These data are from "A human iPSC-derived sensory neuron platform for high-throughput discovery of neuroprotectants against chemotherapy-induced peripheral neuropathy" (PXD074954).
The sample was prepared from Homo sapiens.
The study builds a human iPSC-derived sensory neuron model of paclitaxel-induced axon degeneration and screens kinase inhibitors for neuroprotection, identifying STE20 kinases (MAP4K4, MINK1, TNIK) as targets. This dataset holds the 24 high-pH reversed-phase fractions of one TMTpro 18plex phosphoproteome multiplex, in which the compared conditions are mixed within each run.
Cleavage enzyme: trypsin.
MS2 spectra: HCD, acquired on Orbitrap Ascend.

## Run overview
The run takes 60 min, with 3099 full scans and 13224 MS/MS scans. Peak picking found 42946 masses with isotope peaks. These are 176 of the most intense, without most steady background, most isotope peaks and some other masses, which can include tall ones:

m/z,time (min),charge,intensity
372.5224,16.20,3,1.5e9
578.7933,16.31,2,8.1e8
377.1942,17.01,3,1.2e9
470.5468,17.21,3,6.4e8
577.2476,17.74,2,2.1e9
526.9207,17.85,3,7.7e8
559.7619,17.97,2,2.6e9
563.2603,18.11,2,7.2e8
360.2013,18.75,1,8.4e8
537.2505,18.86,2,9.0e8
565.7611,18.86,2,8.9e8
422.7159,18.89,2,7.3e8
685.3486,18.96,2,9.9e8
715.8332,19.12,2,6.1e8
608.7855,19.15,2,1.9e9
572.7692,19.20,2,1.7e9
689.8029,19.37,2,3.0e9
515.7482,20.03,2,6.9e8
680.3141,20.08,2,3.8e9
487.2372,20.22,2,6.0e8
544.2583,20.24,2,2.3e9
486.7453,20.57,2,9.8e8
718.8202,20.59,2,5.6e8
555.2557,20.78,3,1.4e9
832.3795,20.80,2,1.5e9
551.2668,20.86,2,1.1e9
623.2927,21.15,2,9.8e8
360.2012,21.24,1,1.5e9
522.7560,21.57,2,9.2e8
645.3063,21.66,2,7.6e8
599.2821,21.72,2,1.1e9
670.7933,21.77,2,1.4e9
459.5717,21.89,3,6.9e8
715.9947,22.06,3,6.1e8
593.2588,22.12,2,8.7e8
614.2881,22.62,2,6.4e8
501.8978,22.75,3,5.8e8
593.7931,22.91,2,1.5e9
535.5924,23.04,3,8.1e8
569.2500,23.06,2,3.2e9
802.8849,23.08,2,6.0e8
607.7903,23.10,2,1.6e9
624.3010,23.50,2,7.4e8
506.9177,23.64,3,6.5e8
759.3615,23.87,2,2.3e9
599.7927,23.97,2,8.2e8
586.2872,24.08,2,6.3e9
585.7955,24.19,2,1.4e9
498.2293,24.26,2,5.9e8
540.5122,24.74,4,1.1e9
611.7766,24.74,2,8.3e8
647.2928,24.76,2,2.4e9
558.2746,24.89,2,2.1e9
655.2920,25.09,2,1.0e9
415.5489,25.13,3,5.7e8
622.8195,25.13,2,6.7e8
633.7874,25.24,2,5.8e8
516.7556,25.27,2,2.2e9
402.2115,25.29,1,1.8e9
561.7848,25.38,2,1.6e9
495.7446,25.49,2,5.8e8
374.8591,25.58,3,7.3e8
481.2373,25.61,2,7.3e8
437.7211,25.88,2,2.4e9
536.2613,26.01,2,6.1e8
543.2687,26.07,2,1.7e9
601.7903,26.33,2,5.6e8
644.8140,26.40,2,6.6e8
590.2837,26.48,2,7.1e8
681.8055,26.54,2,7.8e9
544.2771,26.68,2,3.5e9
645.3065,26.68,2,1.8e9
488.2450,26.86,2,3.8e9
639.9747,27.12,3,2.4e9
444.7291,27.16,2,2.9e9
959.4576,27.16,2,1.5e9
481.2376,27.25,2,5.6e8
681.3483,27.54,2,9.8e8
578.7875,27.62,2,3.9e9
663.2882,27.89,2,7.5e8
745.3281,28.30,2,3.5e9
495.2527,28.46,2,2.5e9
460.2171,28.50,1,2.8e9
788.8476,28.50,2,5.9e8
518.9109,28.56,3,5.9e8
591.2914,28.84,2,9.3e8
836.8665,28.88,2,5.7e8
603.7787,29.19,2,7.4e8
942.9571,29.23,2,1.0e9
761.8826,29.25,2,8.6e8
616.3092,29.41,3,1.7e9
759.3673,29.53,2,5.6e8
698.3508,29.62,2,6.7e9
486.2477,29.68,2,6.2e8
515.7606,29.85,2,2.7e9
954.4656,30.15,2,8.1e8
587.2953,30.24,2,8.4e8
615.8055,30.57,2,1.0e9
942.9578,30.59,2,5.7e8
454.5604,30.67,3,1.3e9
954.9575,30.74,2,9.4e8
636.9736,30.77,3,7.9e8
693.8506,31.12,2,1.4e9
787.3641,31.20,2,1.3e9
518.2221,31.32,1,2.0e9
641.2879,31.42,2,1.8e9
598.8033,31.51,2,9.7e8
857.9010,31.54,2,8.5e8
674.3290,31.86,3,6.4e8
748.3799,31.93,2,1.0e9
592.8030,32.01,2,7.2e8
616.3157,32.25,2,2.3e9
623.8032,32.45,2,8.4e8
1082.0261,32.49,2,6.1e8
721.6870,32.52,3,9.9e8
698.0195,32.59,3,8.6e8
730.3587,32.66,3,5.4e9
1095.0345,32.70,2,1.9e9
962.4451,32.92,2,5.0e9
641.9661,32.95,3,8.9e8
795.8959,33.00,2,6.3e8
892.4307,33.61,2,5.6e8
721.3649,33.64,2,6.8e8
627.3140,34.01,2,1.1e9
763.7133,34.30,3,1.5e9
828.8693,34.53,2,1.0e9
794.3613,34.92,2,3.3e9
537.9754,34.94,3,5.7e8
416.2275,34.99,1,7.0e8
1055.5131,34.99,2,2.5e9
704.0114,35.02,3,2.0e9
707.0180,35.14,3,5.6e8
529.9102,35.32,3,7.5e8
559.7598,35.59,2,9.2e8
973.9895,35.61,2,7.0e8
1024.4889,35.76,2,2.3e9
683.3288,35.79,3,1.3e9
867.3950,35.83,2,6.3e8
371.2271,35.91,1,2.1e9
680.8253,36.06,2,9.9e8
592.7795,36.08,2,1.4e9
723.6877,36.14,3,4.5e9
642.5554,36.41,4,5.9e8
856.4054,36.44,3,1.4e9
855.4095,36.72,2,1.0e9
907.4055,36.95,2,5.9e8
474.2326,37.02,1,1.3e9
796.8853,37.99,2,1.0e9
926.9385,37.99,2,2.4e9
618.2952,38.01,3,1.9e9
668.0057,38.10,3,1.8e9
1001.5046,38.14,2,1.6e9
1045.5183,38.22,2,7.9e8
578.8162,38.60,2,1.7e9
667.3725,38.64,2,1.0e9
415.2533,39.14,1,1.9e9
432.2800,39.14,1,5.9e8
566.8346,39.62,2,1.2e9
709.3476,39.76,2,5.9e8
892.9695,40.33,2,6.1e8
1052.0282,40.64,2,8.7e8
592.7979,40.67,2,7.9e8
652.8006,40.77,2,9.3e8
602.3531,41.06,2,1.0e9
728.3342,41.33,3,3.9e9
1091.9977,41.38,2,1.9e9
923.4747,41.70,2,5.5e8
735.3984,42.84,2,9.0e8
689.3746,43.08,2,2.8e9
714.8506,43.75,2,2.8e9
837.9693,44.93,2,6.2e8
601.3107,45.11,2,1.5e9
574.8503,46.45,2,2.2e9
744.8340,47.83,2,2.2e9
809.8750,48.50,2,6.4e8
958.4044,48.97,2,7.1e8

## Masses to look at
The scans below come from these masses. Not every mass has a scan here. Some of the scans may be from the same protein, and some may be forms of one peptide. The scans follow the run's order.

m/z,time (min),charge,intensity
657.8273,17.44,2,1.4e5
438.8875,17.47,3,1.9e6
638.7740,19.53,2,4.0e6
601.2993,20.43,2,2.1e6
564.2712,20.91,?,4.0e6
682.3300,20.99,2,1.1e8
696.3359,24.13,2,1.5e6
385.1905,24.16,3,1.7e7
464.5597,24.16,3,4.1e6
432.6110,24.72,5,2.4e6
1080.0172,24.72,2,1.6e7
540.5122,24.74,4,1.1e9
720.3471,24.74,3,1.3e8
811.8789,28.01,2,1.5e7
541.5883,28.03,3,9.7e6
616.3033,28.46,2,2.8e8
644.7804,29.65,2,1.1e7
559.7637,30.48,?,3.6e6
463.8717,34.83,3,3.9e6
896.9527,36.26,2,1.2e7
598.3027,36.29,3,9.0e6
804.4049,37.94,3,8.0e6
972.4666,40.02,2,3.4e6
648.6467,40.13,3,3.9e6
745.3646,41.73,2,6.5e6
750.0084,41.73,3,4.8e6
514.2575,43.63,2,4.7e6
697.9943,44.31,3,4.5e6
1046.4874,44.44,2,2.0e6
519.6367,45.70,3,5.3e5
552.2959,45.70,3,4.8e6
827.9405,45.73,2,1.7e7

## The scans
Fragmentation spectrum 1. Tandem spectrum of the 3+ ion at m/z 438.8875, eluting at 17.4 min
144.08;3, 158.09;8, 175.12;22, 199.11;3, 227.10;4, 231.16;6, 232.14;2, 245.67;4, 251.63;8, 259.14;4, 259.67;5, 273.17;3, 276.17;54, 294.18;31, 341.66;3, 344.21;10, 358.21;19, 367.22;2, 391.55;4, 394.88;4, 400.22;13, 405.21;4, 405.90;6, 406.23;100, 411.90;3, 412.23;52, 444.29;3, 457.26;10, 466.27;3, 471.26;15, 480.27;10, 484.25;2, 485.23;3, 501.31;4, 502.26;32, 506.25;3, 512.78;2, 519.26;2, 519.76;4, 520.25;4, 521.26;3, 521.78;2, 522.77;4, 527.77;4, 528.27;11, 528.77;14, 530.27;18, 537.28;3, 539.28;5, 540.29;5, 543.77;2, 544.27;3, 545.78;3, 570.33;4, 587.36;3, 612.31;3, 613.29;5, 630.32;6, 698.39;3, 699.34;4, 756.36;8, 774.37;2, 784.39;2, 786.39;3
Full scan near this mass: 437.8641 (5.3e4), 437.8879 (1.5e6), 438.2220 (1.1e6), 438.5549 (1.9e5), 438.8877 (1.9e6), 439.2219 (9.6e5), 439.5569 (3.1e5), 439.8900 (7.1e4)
Fragment ions:
y1	175.12
y2	276.17
y3	405.21
y4	502.26
y4²⁺	251.63
y5	630.32
b1²⁺	231.16
b2²⁺	259.67
b6²⁺	520.25
y1-NH3	158.09
y2-NH3	259.14
y4-H2O	484.25
y4-NH3	485.23
y5-H2O	612.31
y5-NH3	613.29
y6-H3PO4	699.34
y7-H3PO4	756.36
b2-NH3	501.31
b3-H3PO4	587.36
b3-H3PO4²⁺	294.18
b4-H3PO4²⁺	358.21
b6-H3PO4²⁺	471.26
b7-H3PO4²⁺	521.78
precursor-H3PO4³⁺	406.23
PE-CO internal	199.11
PE internal	227.10
Call: [TMTpro]-RGS[Phospho]QPETR (99%)
From: Proto-oncogene FRAT1 (FRAT1, Q92837)

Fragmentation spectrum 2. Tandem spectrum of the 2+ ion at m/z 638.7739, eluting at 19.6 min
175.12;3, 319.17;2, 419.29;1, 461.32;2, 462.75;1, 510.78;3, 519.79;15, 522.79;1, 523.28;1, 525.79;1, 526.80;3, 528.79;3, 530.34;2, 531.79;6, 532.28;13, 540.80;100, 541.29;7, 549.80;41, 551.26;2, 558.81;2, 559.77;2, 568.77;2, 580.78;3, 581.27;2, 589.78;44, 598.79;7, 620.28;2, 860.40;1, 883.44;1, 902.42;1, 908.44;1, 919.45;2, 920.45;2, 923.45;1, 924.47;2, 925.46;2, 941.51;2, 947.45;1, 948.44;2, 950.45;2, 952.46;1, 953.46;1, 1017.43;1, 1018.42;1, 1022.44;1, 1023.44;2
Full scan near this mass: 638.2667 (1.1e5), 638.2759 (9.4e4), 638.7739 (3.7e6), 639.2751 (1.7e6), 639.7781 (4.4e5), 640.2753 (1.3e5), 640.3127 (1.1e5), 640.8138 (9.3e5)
Fragment ions:
y1	175.12
y3	319.17
b1	461.32
y5-H3PO4	551.26
b2-H3PO4	530.34
b4-H3PO4	860.40
precursor-H3PO4²⁺	589.78
Call: [TMTpro]-RS[Phospho]YS[Phospho]GSR (90%)
From: Serine/arginine-rich splicing factor 6 (SRSF6, Q13247)

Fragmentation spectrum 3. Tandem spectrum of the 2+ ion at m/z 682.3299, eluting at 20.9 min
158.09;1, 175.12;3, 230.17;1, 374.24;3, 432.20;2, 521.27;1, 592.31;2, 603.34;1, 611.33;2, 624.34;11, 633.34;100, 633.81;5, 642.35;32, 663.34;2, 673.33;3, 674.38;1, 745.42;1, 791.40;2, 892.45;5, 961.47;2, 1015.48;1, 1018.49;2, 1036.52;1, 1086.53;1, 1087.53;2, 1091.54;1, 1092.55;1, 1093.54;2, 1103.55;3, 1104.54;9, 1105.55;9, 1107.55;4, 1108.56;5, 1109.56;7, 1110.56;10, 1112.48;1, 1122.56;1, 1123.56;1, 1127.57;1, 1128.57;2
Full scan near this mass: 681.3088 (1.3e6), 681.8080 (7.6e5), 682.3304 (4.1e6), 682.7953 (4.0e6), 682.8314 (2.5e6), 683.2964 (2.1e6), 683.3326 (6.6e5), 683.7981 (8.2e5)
Fragment ions:
y1	175.12
y5	521.27
y6	592.31
y7	663.34
y8	791.40
y9	892.45
b7	1015.48
y1-NH3	158.09
b3-H3PO4	603.34
b4-H3PO4	674.38
b5-H3PO4	745.42
precursor-H3PO4²⁺	633.34
precursor-H2O²⁺	673.33
Call: [TMTpro]-S[Phospho]TQAATASSR (99%)
From: Glycine amidinotransferase, mitochondrial (GATM, P50440)

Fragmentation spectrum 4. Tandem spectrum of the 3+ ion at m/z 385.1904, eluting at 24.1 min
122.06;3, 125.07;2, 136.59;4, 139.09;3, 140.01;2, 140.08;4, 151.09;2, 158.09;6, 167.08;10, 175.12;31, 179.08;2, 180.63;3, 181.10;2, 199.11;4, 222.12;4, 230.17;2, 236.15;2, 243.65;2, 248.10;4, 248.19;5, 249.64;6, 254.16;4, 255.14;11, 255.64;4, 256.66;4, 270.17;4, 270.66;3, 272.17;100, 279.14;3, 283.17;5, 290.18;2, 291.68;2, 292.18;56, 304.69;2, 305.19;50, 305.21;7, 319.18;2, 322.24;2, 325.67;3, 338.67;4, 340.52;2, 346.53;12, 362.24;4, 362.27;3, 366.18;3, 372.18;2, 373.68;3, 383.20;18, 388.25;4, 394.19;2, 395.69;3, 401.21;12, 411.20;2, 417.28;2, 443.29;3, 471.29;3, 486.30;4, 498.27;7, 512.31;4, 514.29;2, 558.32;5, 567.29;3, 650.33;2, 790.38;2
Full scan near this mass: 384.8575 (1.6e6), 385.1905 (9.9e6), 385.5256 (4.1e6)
Fragment ions:
y1	175.12
y2	272.17
y2²⁺	136.59
y3	401.21
y4	498.27
y4²⁺	249.64
y1-NH3	158.09
y2-H2O	254.16
y2-NH3	255.14
y3-H2O	383.20
y5-H2O	567.29
b2-H3PO4	471.29
b3-H3PO4	558.32
intact tag	305.21
Call: [TMTpro]-S[Phospho]PSPEPR (75%); alternatively [TMTpro]-SPS[Phospho]PEPR (20%)
From: Tight junction protein 2 (TJP2, Q9UDY2)

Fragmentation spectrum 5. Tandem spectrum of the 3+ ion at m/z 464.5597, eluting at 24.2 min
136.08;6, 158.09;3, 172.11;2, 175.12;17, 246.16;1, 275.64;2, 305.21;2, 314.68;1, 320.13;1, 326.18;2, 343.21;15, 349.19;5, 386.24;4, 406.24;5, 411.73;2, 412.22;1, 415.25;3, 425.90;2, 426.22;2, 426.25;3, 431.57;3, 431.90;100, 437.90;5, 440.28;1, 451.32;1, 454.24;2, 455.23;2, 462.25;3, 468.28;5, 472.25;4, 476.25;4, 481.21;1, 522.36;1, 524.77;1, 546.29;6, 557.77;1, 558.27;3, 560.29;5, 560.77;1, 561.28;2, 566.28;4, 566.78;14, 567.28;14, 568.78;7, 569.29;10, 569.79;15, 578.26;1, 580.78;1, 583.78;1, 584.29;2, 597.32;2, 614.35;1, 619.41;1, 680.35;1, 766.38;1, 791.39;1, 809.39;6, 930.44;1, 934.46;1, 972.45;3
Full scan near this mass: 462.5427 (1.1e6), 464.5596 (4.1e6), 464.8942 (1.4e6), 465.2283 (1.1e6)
Fragment ions:
y1	175.12
y2	246.16
y3	343.21
y3²⁺	172.11
y4	472.25
y5²⁺	314.68
b1	468.28
b2	597.32
y1-NH3	158.09
y3-NH3	326.18
y4-H2O	454.24
y4-NH3	455.23
y6-H3PO4²⁺	349.19
b4-H3PO4²⁺	411.73
b5-H3PO4²⁺	476.25
b6-H3PO4²⁺	524.77
b7-H3PO4²⁺	560.29
a1	440.28
precursor-H3PO4³⁺	431.90
imm(Y)	136.08
intact tag	305.21
Call: [TMTpro]-YES[Phospho]REPAR (99%)
From: BCLAF1 and THRAP3 family member 3 (BCLAF3, A2AJT9)

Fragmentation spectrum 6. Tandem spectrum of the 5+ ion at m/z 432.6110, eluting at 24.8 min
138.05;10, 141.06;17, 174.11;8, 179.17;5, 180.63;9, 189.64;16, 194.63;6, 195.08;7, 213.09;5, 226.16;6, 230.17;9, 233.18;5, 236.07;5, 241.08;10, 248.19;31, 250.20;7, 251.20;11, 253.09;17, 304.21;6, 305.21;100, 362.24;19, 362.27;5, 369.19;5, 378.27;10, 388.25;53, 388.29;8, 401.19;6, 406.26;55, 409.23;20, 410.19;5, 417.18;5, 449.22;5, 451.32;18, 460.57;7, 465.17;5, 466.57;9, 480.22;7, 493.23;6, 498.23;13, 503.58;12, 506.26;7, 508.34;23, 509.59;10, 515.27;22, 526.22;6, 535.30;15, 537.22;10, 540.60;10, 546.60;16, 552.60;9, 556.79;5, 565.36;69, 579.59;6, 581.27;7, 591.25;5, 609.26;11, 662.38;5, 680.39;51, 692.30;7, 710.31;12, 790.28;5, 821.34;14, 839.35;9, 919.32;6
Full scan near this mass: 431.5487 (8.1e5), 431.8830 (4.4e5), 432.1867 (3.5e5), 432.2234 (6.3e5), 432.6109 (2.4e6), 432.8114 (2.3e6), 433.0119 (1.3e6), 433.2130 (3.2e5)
Fragment ions:
y1	451.32
y1²⁺	226.16
y2	508.34
y3	565.36
y4	680.39
y5²⁺	409.23
y7²⁺	515.27
b1	406.26
b2	535.30
y4-H2O	662.38
y7-H2O²⁺	506.26
y8-H3PO4²⁺	556.79
a1	378.27
PN[Deamidated]HD internal	465.17
intact tag	305.21
Call: [TMTpro]-TEEERT[Phospho]PN[Deamidated]HDGGK[TMTpro] (90%)
From: Neural cell adhesion molecule 1 (NCAM1, P13591)

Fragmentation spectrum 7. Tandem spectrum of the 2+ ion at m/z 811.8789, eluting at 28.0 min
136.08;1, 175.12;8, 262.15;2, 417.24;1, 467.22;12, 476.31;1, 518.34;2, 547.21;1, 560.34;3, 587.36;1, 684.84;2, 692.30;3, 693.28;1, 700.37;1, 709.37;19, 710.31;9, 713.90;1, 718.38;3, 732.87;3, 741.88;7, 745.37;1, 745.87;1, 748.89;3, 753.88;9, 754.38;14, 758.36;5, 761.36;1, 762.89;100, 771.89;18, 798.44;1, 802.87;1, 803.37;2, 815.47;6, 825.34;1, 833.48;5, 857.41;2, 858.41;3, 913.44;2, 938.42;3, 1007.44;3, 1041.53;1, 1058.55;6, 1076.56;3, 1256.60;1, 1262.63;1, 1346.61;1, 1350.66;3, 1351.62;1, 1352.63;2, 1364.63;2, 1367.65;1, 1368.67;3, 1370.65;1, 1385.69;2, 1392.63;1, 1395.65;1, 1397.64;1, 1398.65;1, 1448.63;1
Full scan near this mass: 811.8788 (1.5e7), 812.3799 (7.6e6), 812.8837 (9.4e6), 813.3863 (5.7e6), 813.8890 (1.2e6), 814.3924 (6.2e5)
Fragment ions:
y1	175.12
y3	467.22
y5	710.31
y6	825.34
y7	938.42
b2	518.34
b5	913.44
b9	1448.63
y5-H2O	692.30
y5-NH3	693.28
y8-H3PO4	1007.44
b3-H3PO4	587.36
b5-H3PO4	815.47
b7-H3PO4	1058.55
b9-H3PO4	1350.66
precursor-H3PO4²⁺	762.89
precursor-H2O²⁺	802.87
precursor-NH3²⁺	803.37
imm(Y)	136.08
Call: [TMTpro]-GRS[Phospho]IDQDYER (99%)
From: Tight junction protein 2 (TJP2, Q9UDY2)

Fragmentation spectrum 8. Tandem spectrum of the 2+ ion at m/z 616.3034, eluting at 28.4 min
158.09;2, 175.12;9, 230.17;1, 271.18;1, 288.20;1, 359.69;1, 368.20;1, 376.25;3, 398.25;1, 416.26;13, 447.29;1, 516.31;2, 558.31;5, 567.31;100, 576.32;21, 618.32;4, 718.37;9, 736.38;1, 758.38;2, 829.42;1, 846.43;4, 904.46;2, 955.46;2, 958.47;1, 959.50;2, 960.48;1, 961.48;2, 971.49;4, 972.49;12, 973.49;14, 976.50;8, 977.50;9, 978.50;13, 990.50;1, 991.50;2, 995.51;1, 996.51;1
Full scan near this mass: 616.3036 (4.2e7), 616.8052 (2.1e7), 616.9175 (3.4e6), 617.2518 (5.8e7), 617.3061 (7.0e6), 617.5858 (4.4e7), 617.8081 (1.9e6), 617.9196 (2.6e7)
Fragment ions:
y1	175.12
y2	288.20
y3	416.26
y5	618.32
b1	376.25
b2	447.29
y1-NH3	158.09
y2-NH3	271.18
y3-H2O	398.25
y7-H3PO4	758.38
b3-H3PO4	516.31
b5-H3PO4	718.37
b6-H3PO4	846.43
b7-H3PO4	959.50
precursor-H3PO4²⁺	567.31
Call: [TMTpro]-AAS[Phospho]SDQLR (98%)
From: Tight junction protein 2 (TJP2, Q9UDY2)

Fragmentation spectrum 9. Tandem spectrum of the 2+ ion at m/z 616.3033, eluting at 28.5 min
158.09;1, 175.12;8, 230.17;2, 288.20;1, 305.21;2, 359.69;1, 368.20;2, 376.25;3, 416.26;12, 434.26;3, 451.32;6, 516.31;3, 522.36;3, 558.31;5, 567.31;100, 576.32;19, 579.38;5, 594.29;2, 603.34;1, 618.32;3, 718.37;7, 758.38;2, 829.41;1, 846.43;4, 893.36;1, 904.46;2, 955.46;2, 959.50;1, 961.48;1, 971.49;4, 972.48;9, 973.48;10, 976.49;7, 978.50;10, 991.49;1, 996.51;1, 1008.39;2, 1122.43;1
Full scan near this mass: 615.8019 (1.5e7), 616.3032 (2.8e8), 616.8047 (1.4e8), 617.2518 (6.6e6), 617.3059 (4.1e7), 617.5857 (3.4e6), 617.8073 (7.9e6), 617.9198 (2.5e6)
Same precursor as scan 8 and at about the same time. Recurring here: that scan's b1, y1, y2, y3 and y5.
Fragment ions:
y1	175.12
y2	288.20
y3	416.26
y5	618.32
b1	376.25
y1-NH3	158.09
y7-H3PO4	758.38
b3-H3PO4	516.31
b4-H3PO4	603.34
b5-H3PO4	718.37
b6-H3PO4	846.43
b7-H3PO4	959.50
precursor-H3PO4²⁺	567.31
intact tag	305.21
Call: [TMTpro]-AAS[Phospho]SDQLR (95%)
From: Tight junction protein 2 (TJP2, Q9UDY2)

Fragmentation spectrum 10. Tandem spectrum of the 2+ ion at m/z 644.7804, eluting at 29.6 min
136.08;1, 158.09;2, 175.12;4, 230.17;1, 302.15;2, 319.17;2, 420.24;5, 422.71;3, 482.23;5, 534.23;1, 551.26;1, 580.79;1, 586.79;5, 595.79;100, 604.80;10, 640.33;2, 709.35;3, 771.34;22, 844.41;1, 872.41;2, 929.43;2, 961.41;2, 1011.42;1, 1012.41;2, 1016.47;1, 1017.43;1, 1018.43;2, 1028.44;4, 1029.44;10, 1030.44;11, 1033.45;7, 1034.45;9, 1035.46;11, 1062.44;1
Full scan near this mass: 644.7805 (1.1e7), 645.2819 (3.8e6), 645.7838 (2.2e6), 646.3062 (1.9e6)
Fragment ions:
y1	175.12
y3	319.17
y4	482.23
b1	420.24
b3	640.33
y1-NH3	158.09
y3-NH3	302.15
y5-H3PO4	551.26
y7-H3PO4	771.34
b4-H3PO4	709.35
b5-H3PO4	872.41
b6-H3PO4	929.43
b7-H3PO4	1016.47
precursor-H3PO4²⁺	595.79
imm(Y)	136.08
Call: [TMTpro]-DGYS[Phospho]YGSR (99%)
From: Serine/arginine-rich splicing factor 6 (SRSF6, Q13247)

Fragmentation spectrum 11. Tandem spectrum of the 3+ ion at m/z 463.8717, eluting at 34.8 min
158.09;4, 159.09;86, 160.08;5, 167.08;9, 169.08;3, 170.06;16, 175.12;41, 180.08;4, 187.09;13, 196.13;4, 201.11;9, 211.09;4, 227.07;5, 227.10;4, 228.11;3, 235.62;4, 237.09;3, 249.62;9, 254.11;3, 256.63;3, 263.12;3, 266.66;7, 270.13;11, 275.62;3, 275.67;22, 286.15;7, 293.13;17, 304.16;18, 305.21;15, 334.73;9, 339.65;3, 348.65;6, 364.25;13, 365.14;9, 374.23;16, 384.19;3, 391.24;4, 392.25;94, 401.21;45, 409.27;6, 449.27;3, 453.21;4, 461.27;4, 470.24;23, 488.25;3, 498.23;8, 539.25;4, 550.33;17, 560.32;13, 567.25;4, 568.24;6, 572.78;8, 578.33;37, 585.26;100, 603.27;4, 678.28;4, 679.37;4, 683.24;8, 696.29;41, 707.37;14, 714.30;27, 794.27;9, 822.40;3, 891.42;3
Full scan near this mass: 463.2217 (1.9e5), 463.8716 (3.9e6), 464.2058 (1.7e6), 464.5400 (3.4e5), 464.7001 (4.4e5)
Fragment ions:
y1	175.12
y2	304.16
y3	401.21
y3²⁺	201.11
y5	683.24
b1	392.25
b2	578.33
b3	707.37
b4	822.40
y1-NH3	158.09
y2-H2O	286.15
y3-NH3	384.19
y4-H3PO4	470.24
y4-H3PO4²⁺	235.62
y5-H3PO4	585.26
y5-H3PO4²⁺	293.13
y6-H3PO4	714.30
y6-H2O	794.27
b2-H2O	560.32
b5-H3PO4	891.42
a1	364.25
a2	550.33
a3	679.37
PE internal	227.10
imm(W)	159.09
intact tag	305.21
Call: [TMTpro]-SWEDS[Phospho]PER (99%)
From: Tight junction protein 2 (TJP2, Q9UDY2)

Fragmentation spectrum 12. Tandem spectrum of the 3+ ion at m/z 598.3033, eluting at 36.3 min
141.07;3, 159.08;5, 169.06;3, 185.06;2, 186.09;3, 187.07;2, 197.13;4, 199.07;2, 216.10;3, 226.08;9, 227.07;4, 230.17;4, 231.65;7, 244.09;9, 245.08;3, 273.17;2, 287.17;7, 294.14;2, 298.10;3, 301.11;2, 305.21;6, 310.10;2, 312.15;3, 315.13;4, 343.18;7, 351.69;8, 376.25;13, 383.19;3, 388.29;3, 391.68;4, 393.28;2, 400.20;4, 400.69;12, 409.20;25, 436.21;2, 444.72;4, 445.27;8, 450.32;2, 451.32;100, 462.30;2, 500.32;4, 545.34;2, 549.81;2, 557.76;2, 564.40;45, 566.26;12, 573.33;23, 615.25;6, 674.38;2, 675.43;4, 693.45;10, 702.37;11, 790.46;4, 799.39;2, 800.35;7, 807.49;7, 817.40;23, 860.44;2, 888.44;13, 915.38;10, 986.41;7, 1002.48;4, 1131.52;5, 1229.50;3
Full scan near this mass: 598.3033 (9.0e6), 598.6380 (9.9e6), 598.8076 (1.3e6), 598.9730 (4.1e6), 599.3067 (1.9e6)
Fragment ions:
y1	451.32
y2	564.40
y3	693.45
y4	807.49
b1	376.25
b4	800.35
b5	915.38
b6	986.41
b8	1229.50
y3-H2O	675.43
y4-NH3	790.46
b2-H3PO4	445.27
b3-H3PO4	573.33
b4-H3PO4	702.37
b5-H3PO4	817.40
b6-H3PO4	888.44
b7-H3PO4	1002.48
b8-H3PO4	1131.52
DA-CO internal	159.08
AN internal	186.09
DA internal	187.07
NE-CO internal	216.10
NE-H2O internal	226.08
ED-H2O internal	227.07
NE internal	244.09
ED internal	245.08
DAN internal	301.11
ANE internal	315.13
intact tag	305.21
Call: [TMTpro]-AS[Phospho]QEDANEIK[TMTpro] (99%)
From: E3 ubiquitin-protein ligase BRE1A (RNF20, Q5VTR2)

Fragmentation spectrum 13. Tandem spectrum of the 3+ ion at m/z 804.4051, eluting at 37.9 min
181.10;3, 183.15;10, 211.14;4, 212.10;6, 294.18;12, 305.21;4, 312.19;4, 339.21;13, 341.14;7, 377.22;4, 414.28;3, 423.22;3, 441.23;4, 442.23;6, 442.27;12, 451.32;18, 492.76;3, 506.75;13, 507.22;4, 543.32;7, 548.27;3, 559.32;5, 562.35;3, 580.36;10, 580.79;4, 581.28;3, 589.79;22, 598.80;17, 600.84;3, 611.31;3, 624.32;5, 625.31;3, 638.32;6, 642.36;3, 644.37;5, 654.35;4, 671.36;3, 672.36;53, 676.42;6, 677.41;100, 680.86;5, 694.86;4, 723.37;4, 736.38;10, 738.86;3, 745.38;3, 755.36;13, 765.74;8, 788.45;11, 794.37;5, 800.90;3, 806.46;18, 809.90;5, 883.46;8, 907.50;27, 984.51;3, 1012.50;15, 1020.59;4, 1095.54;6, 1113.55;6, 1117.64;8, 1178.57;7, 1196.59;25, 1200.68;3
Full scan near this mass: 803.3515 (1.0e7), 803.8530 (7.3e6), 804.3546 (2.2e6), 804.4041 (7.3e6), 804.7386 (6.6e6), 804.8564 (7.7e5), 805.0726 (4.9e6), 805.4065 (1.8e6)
Fragment ions:
y1	451.32
y2	580.36
y3	677.41
y3²⁺	339.21
y4	806.46
y5	907.50
y6	1020.59
y7	1117.64
y7²⁺	559.32
b1	442.27
b2	543.32
b3	672.36
b5	883.46
b5²⁺	442.23
b6	1012.50
b6²⁺	506.75
b7	1113.55
y2-H2O	562.35
y4-H2O	788.45
y8-H3PO4	1200.68
y8-H3PO4²⁺	600.84
b3-H2O	654.35
b7-H2O	1095.54
b7-H2O²⁺	548.27
b8-H3PO4	1196.59
b8-H3PO4²⁺	598.80
b11-H2O²⁺	794.37
a1	414.28
a3	644.37
a6	984.51
PL-CO internal	183.15
PL internal	211.14
PN internal	212.10
PLT-H2O internal	294.18
PLT internal	312.19
EPN internal	341.14
PLTE internal	441.23
intact tag	305.21
Call: [TMTpro]-HTEPNETT[Phospho]PLTEPEK[TMTpro] (95%)
From: Neural cell adhesion molecule 1 (NCAM1, P13591)

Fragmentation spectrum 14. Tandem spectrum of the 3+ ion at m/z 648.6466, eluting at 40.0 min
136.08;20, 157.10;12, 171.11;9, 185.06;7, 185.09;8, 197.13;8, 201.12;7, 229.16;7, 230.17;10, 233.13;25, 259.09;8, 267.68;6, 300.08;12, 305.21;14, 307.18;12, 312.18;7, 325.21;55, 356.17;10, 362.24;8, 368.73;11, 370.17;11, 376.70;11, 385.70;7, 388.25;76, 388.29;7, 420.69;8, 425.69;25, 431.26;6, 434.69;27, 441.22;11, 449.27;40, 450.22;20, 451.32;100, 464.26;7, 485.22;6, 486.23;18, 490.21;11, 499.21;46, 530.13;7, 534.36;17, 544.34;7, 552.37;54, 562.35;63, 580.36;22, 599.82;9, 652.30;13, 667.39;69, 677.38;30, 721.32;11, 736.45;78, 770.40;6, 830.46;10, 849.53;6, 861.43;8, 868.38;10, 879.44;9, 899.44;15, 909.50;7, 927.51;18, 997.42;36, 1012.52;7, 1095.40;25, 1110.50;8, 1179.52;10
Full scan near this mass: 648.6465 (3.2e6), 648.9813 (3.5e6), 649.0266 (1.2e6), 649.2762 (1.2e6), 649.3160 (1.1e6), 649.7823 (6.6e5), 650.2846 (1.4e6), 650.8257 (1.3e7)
Fragment ions:
y1	451.32
y2	552.37
y3²⁺	325.21
y4	736.45
y4²⁺	368.73
y5	849.53
b1	486.23
b6	1095.40
y2-H2O	534.36
y2-H2O²⁺	267.68
b3-H3PO4	652.30
b5-H3PO4	868.38
b6-H3PO4	997.42
b7-H3PO4	1110.50
intact tag	305.21
Call: [TMTpro]-T[Phospho]PS[Phospho]SEEISPTK[TMTpro] (80%); alternatively [TMTpro]-T[Phospho]PSS[Phospho]EEISPTK[TMTpro] (20%)
From: RalA-binding protein 1 (RALBP1, Q15311)

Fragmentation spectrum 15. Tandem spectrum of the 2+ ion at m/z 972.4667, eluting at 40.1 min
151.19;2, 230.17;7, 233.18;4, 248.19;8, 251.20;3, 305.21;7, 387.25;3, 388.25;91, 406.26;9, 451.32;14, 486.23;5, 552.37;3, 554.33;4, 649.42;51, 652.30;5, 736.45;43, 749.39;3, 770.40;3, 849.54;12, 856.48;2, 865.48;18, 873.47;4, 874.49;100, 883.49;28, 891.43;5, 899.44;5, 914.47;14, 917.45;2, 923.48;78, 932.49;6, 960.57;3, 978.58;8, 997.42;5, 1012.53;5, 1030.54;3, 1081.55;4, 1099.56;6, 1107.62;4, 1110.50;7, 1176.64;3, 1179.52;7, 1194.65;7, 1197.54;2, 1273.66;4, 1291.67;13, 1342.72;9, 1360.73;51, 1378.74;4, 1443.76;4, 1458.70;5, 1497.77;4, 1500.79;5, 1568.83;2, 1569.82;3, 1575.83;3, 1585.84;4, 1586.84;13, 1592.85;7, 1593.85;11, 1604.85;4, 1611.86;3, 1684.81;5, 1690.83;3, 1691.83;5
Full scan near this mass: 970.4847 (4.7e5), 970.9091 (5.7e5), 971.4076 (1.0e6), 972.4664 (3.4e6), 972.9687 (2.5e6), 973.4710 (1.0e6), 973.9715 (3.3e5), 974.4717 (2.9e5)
Fragment ions:
y1	451.32
y2	552.37
y3	649.42
y4	736.45
y5	849.54
y6	978.58
y7	1107.62
y8	1194.65
y10	1458.70
b1	486.23
y6-H2O	960.57
y8-H2O	1176.64
y10-H3PO4	1360.73
b3-H3PO4	652.30
b6-H3PO4	997.42
b7-H3PO4	1110.50
b8-H3PO4	1197.54
precursor-H3PO4²⁺	923.48
intact tag	305.21
Call: [TMTpro]-T[Phospho]PS[Phospho]SEEISPTK[TMTpro] (98%)
From: RalA-binding protein 1 (RALBP1, Q15311)

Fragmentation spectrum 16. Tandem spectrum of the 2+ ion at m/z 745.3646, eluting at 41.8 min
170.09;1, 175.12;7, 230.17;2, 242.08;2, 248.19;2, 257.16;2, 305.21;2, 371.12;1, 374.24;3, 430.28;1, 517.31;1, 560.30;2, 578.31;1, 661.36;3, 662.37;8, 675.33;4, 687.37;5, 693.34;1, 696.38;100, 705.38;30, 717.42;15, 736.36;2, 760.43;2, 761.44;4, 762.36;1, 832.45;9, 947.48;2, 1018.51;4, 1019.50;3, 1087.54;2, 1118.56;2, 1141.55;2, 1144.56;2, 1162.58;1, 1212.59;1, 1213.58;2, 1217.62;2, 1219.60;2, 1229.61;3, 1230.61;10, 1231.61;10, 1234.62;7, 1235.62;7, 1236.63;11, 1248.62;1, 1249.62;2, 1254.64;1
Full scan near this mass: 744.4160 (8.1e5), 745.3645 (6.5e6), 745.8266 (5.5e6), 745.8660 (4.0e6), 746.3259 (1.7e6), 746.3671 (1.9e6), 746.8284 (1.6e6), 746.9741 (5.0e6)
Fragment ions:
y1	175.12
y4	430.28
y5	517.31
y7	717.42
y8	832.45
y9	947.48
y10	1018.51
y2-NH3	257.16
b3-H3PO4	560.30
b4-H3PO4	675.33
b5-H3PO4	762.36
b8-H3PO4	1019.50
b9-H3PO4	1118.56
precursor-H3PO4²⁺	696.38
precursor-H2O²⁺	736.36
intact tag	305.21
Call: [TMTpro]-S[Phospho]ADDSLSGVVR (99%)
From: Lethal(2) giant larvae protein homolog 1 (LLGL1, Q15334)

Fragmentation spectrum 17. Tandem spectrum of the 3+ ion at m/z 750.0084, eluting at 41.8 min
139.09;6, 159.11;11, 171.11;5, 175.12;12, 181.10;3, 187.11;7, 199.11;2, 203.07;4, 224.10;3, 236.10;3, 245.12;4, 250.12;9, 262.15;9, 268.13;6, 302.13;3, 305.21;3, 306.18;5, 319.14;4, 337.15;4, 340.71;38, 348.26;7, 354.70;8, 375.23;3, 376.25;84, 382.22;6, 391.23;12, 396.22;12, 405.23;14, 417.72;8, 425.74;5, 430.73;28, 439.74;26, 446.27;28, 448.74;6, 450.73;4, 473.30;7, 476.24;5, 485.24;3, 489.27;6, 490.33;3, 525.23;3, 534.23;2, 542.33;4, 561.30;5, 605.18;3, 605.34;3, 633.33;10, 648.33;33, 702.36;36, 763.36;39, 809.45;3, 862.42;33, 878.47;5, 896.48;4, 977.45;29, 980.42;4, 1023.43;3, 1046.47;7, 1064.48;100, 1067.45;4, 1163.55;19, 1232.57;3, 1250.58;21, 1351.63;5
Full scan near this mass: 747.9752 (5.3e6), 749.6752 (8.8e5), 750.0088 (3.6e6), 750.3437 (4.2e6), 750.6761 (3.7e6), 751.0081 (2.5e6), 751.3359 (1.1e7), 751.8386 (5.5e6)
Fragment ions:
y1	175.12
y2	262.15
y3	375.23
y4	446.27
y5	561.30
y6	648.33
y7	763.36
y8	862.42
y9	977.45
y10	1064.48
y11	1163.55
y12	1250.58
y13	1351.63
b1	376.25
b2	473.30
b3	633.33
y2-NH3	245.12
y10-H2O	1046.47
y12-H2O	1232.57
b4-H3PO4	702.36
b6-H2O	980.42
b7-H2O	1067.45
a1	348.26
a3	605.34
SV-CO internal	159.11
PT-CO internal	171.11
PT-H2O internal	181.10
SV internal	187.11
PT internal	199.11
SD internal	203.07
VSD internal	302.13
intact tag	305.21
Call: [TMTpro]-APC[Carbamidomethyl]S[Phospho]PTSVSDVDSDALSR (99%)
From: Kinase non-catalytic C-lobe domain-containing protein 1 (KNDC1, Q76NI1)

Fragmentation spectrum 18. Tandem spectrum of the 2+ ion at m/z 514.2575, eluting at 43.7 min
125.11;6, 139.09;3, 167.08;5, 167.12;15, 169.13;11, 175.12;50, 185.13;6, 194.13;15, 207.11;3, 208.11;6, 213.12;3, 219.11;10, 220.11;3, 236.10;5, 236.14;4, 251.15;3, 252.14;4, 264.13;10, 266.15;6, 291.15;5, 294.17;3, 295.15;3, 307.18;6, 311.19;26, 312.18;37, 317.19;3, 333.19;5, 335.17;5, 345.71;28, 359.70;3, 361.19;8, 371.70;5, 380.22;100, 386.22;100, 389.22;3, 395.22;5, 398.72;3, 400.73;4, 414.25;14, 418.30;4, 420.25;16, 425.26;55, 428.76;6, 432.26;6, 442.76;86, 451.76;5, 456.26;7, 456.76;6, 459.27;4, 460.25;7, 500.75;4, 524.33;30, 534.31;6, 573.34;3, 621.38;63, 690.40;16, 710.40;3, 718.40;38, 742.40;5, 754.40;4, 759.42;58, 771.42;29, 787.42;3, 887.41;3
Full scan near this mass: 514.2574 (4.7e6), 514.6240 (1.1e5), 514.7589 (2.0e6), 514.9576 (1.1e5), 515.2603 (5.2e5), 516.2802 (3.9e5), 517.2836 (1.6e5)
Fragment ions: no assignments
Call: none found

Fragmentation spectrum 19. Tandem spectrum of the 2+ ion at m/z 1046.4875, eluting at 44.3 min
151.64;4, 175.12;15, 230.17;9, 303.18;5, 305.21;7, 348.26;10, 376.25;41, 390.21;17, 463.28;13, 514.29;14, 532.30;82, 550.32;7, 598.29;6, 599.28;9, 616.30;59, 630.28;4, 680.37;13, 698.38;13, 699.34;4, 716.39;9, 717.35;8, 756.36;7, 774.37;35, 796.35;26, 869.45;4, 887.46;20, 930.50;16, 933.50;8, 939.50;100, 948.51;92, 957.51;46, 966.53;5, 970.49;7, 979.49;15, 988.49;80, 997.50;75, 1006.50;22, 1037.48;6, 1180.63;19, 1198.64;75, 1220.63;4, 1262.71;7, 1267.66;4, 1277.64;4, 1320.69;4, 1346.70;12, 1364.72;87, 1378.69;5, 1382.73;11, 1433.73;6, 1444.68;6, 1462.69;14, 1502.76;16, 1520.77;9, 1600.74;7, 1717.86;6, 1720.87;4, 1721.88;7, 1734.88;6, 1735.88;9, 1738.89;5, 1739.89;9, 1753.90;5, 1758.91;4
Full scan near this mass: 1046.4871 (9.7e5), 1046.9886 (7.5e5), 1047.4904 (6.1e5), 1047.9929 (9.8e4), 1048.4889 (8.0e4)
Fragment ions:
y1	175.12
y2	303.18
y3	390.21
y5	616.30
y6	717.35
y7	774.37
y8	887.46
y11	1198.64
y13	1462.69
b1	376.25
b2	463.28
b3	630.28
y5-H2O	598.29
y5-NH3	599.28
y6-H2O	699.34
y7-H2O	756.36
y8-H2O	869.45
y9-H2O	970.49
y11-H2O	1180.63
y12-H3PO4	1267.66
y13-H3PO4	1364.72
y13-H2O	1444.68
b3-H3PO4	532.30
b5-H3PO4	796.35
b9-H3PO4	1220.63
b10-H3PO4	1277.64
b11-H3PO4	1378.69
a1	348.26
precursor-H3PO4²⁺	997.50
precursor-H2O²⁺	1037.48
intact tag	305.21
Call: [TMTpro]-ASS[Phospho]PS[Phospho]PLTIGTPESQR (95%)
From: mRNA-decapping enzyme 1A (DCP1A, Q9NPI6)

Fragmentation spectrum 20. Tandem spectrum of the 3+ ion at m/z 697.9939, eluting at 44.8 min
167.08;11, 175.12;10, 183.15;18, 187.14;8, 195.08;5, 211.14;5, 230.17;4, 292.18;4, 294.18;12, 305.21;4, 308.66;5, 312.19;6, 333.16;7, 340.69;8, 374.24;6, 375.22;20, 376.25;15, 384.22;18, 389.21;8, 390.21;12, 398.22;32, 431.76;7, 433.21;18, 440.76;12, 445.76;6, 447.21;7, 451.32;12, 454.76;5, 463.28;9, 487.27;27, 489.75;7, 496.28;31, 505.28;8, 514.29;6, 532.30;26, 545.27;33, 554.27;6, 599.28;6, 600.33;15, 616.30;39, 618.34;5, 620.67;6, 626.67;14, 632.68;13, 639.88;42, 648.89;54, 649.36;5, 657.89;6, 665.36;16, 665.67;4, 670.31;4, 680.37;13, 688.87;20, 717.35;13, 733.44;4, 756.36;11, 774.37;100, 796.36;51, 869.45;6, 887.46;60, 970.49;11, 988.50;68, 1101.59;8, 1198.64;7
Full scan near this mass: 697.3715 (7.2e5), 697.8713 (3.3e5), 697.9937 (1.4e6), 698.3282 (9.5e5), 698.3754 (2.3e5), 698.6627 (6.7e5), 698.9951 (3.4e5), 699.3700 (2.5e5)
The same neutral mass as scan 19, at another charge. Shared peaks include scan 19's b2, y1, y3, y5, y6, y7, y8 and y11.
Fragment ions:
y1	175.12
y3	390.21
y5	616.30
y5²⁺	308.66
y6	717.35
y7	774.37
y8	887.46
y9	988.50
y10	1101.59
y11	1198.64
b1	376.25
b2	463.28
y5-NH3	599.28
y7-H2O	756.36
y8-H2O	869.45
y9-H2O	970.49
b3-H3PO4	532.30
b5-H3PO4	796.36
PL-CO internal	183.15
PL internal	211.14
PLT-H2O internal	294.18
PLT internal	312.19
intact tag	305.21
Call: [TMTpro]-ASS[Phospho]PS[Phospho]PLTIGTPESQR (98%)
From: mRNA-decapping enzyme 1A (DCP1A, Q9NPI6)

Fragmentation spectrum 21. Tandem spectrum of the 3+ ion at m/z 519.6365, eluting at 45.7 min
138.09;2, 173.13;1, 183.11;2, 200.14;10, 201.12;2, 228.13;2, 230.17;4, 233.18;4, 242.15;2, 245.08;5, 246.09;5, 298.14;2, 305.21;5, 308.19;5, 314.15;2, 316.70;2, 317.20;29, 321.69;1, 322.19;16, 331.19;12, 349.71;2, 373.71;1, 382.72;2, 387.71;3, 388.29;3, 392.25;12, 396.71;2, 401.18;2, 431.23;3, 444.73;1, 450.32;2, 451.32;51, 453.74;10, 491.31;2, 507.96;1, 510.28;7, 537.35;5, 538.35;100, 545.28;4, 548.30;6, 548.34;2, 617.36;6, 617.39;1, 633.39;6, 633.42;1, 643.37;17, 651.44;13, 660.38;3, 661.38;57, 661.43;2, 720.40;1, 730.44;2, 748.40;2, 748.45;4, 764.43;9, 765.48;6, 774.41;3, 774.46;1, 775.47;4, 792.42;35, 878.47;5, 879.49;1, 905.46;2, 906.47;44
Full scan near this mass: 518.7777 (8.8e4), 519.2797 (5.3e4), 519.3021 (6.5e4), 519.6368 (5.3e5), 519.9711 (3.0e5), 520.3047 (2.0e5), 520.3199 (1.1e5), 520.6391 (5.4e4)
Fragment ions:
y1	451.32
y2	538.35
y3	651.44
y4	765.48
b1	392.25
b2	491.31
b4	661.38
b5	792.42
b6	906.47
y3-H2O	633.42
y4-NH3	748.45
y5-NH3	879.49
b4-H2O	643.37
b5-H2O	774.41
a4	633.39
a5	764.43
a6	878.47
LS-CO internal	173.13
LS-H2O internal	183.11
NL-CO internal	200.14
LS internal	201.12
NL internal	228.13
MN internal	246.09
VS[Dehydrated]TM internal	401.18
intact tag	305.21
Call: [TMTpro]-SVS[Dehydrated]TMNLSK[TMTpro] (60%); alternatively [TMTpro]-SVST[Dehydrated]MNLSK[TMTpro] (30%)
From: Ensconsin (MAP7, Q14244)

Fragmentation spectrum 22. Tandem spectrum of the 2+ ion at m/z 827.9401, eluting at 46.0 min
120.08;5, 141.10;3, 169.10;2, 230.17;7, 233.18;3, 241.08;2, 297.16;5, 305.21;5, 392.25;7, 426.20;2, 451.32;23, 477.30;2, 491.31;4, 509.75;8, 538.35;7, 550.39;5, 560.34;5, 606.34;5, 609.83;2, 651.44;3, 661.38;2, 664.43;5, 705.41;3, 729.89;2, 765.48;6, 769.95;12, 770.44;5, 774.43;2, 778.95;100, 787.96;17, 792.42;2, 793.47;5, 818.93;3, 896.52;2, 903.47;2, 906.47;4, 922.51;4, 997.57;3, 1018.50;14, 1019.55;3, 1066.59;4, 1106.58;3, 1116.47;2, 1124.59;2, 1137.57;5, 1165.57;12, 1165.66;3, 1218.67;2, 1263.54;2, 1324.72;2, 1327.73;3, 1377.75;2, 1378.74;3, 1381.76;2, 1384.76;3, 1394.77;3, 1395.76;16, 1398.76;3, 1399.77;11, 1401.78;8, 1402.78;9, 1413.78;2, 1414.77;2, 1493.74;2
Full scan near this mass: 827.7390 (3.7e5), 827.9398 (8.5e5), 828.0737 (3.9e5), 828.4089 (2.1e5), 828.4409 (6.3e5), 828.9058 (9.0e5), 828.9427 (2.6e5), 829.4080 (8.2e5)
Fragment ions:
y1	451.32
y2	538.35
y3	651.44
y4	765.48
y5	896.52
y6	997.57
b1	392.25
b2	491.31
y7-H3PO4	1066.59
y8-H3PO4	1165.66
b3-H3PO4	560.34
b4-H3PO4	661.38
b5-H3PO4	792.42
b6-H3PO4	906.47
b7-H3PO4	1019.55
b8-H3PO4	1106.58
precursor-H3PO4²⁺	778.95
precursor-H2O²⁺	818.93
intact tag	305.21
Call: [TMTpro]-SVS[Phospho]TMNLSK[TMTpro] (98%)
From: Ensconsin (MAP7, Q14244)

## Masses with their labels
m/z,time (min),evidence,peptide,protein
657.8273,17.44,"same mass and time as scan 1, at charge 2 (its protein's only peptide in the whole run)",[TMTpro]-RGS[Phospho]QPETR,FRAT1 (rests on one peptide)
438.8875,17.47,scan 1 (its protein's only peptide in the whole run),[TMTpro]-RGS[Phospho]QPETR,FRAT1 (rests on one peptide)
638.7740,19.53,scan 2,[TMTpro]-RS[Phospho]YS[Phospho]GSR,SRSF6
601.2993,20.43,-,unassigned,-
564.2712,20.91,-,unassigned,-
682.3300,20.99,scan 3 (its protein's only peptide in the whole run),[TMTpro]-S[Phospho]TQAATASSR,GATM (rests on one peptide)
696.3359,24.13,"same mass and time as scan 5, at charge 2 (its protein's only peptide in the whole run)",[TMTpro]-YES[Phospho]REPAR,BCLAF3 (rests on one peptide)
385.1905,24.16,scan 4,[TMTpro]-S[Phospho]PSPEPR (site uncertain),TJP2
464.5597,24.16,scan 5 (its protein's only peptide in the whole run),[TMTpro]-YES[Phospho]REPAR,BCLAF3 (rests on one peptide)
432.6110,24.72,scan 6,[TMTpro]-TEEERT[Phospho]PN[Deamidated]HDGGK[TMTpro],NCAM1
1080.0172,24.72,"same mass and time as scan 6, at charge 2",[TMTpro]-TEEERT[Phospho]PN[Deamidated]HDGGK[TMTpro],NCAM1
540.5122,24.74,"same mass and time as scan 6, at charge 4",[TMTpro]-TEEERT[Phospho]PN[Deamidated]HDGGK[TMTpro],NCAM1
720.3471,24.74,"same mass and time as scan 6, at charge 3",[TMTpro]-TEEERT[Phospho]PN[Deamidated]HDGGK[TMTpro],NCAM1
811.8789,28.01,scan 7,[TMTpro]-GRS[Phospho]IDQDYER,TJP2
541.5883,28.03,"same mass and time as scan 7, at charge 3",[TMTpro]-GRS[Phospho]IDQDYER,TJP2
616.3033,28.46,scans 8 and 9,[TMTpro]-AAS[Phospho]SDQLR,TJP2
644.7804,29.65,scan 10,[TMTpro]-DGYS[Phospho]YGSR,SRSF6
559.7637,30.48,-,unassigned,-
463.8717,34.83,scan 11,[TMTpro]-SWEDS[Phospho]PER,TJP2
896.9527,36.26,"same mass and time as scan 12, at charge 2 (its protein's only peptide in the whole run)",[TMTpro]-AS[Phospho]QEDANEIK[TMTpro],RNF20 (rests on one peptide)
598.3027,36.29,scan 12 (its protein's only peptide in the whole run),[TMTpro]-AS[Phospho]QEDANEIK[TMTpro],RNF20 (rests on one peptide)
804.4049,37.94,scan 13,[TMTpro]-HTEPNETT[Phospho]PLTEPEK[TMTpro],NCAM1
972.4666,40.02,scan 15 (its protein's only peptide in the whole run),[TMTpro]-T[Phospho]PS[Phospho]SEEISPTK[TMTpro],RALBP1 (rests on one peptide)
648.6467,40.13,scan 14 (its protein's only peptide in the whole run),[TMTpro]-T[Phospho]PS[Phospho]SEEISPTK[TMTpro] (site uncertain),RALBP1 (rests on one peptide)
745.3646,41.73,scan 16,[TMTpro]-S[Phospho]ADDSLSGVVR,LLGL1
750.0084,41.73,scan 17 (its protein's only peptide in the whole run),[TMTpro]-APC[Carbamidomethyl]S[Phospho]PTSVSDVDSDALSR,KNDC1 (rests on one peptide)
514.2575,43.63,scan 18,unassigned,-
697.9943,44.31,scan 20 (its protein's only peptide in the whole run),[TMTpro]-ASS[Phospho]PS[Phospho]PLTIGTPESQR,DCP1A (rests on one peptide)
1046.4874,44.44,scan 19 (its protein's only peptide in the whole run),[TMTpro]-ASS[Phospho]PS[Phospho]PLTIGTPESQR,DCP1A (rests on one peptide)
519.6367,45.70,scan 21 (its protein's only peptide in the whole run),[TMTpro]-SVS[Dehydrated]TMNLSK[TMTpro] (site uncertain),MAP7 (rests on one peptide)
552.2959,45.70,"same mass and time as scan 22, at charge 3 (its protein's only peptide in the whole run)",[TMTpro]-SVS[Phospho]TMNLSK[TMTpro],MAP7 (rests on one peptide)
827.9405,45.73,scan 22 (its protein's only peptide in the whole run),[TMTpro]-SVS[Phospho]TMNLSK[TMTpro],MAP7 (rests on one peptide)

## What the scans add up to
- Scans 2 and 10: 2 peptides of Serine/arginine-rich splicing factor 6 (SRSF6, Q13247). These scans cover residues 78-85 and 189-195 of its 344 residues.
- Scans 4, 7, 8, 9 and 11: 4 peptides of Tight junction protein 2 (TJP2, Q9UDY2). These scans cover residues 170-177, 242-251, 294-300 and 976-983 of its 1190 residues.
- Scans 6 and 13: 2 peptides of Neural cell adhesion molecule 1 (NCAM1, P13591). These scans cover residues 793-820 of its 858 residues.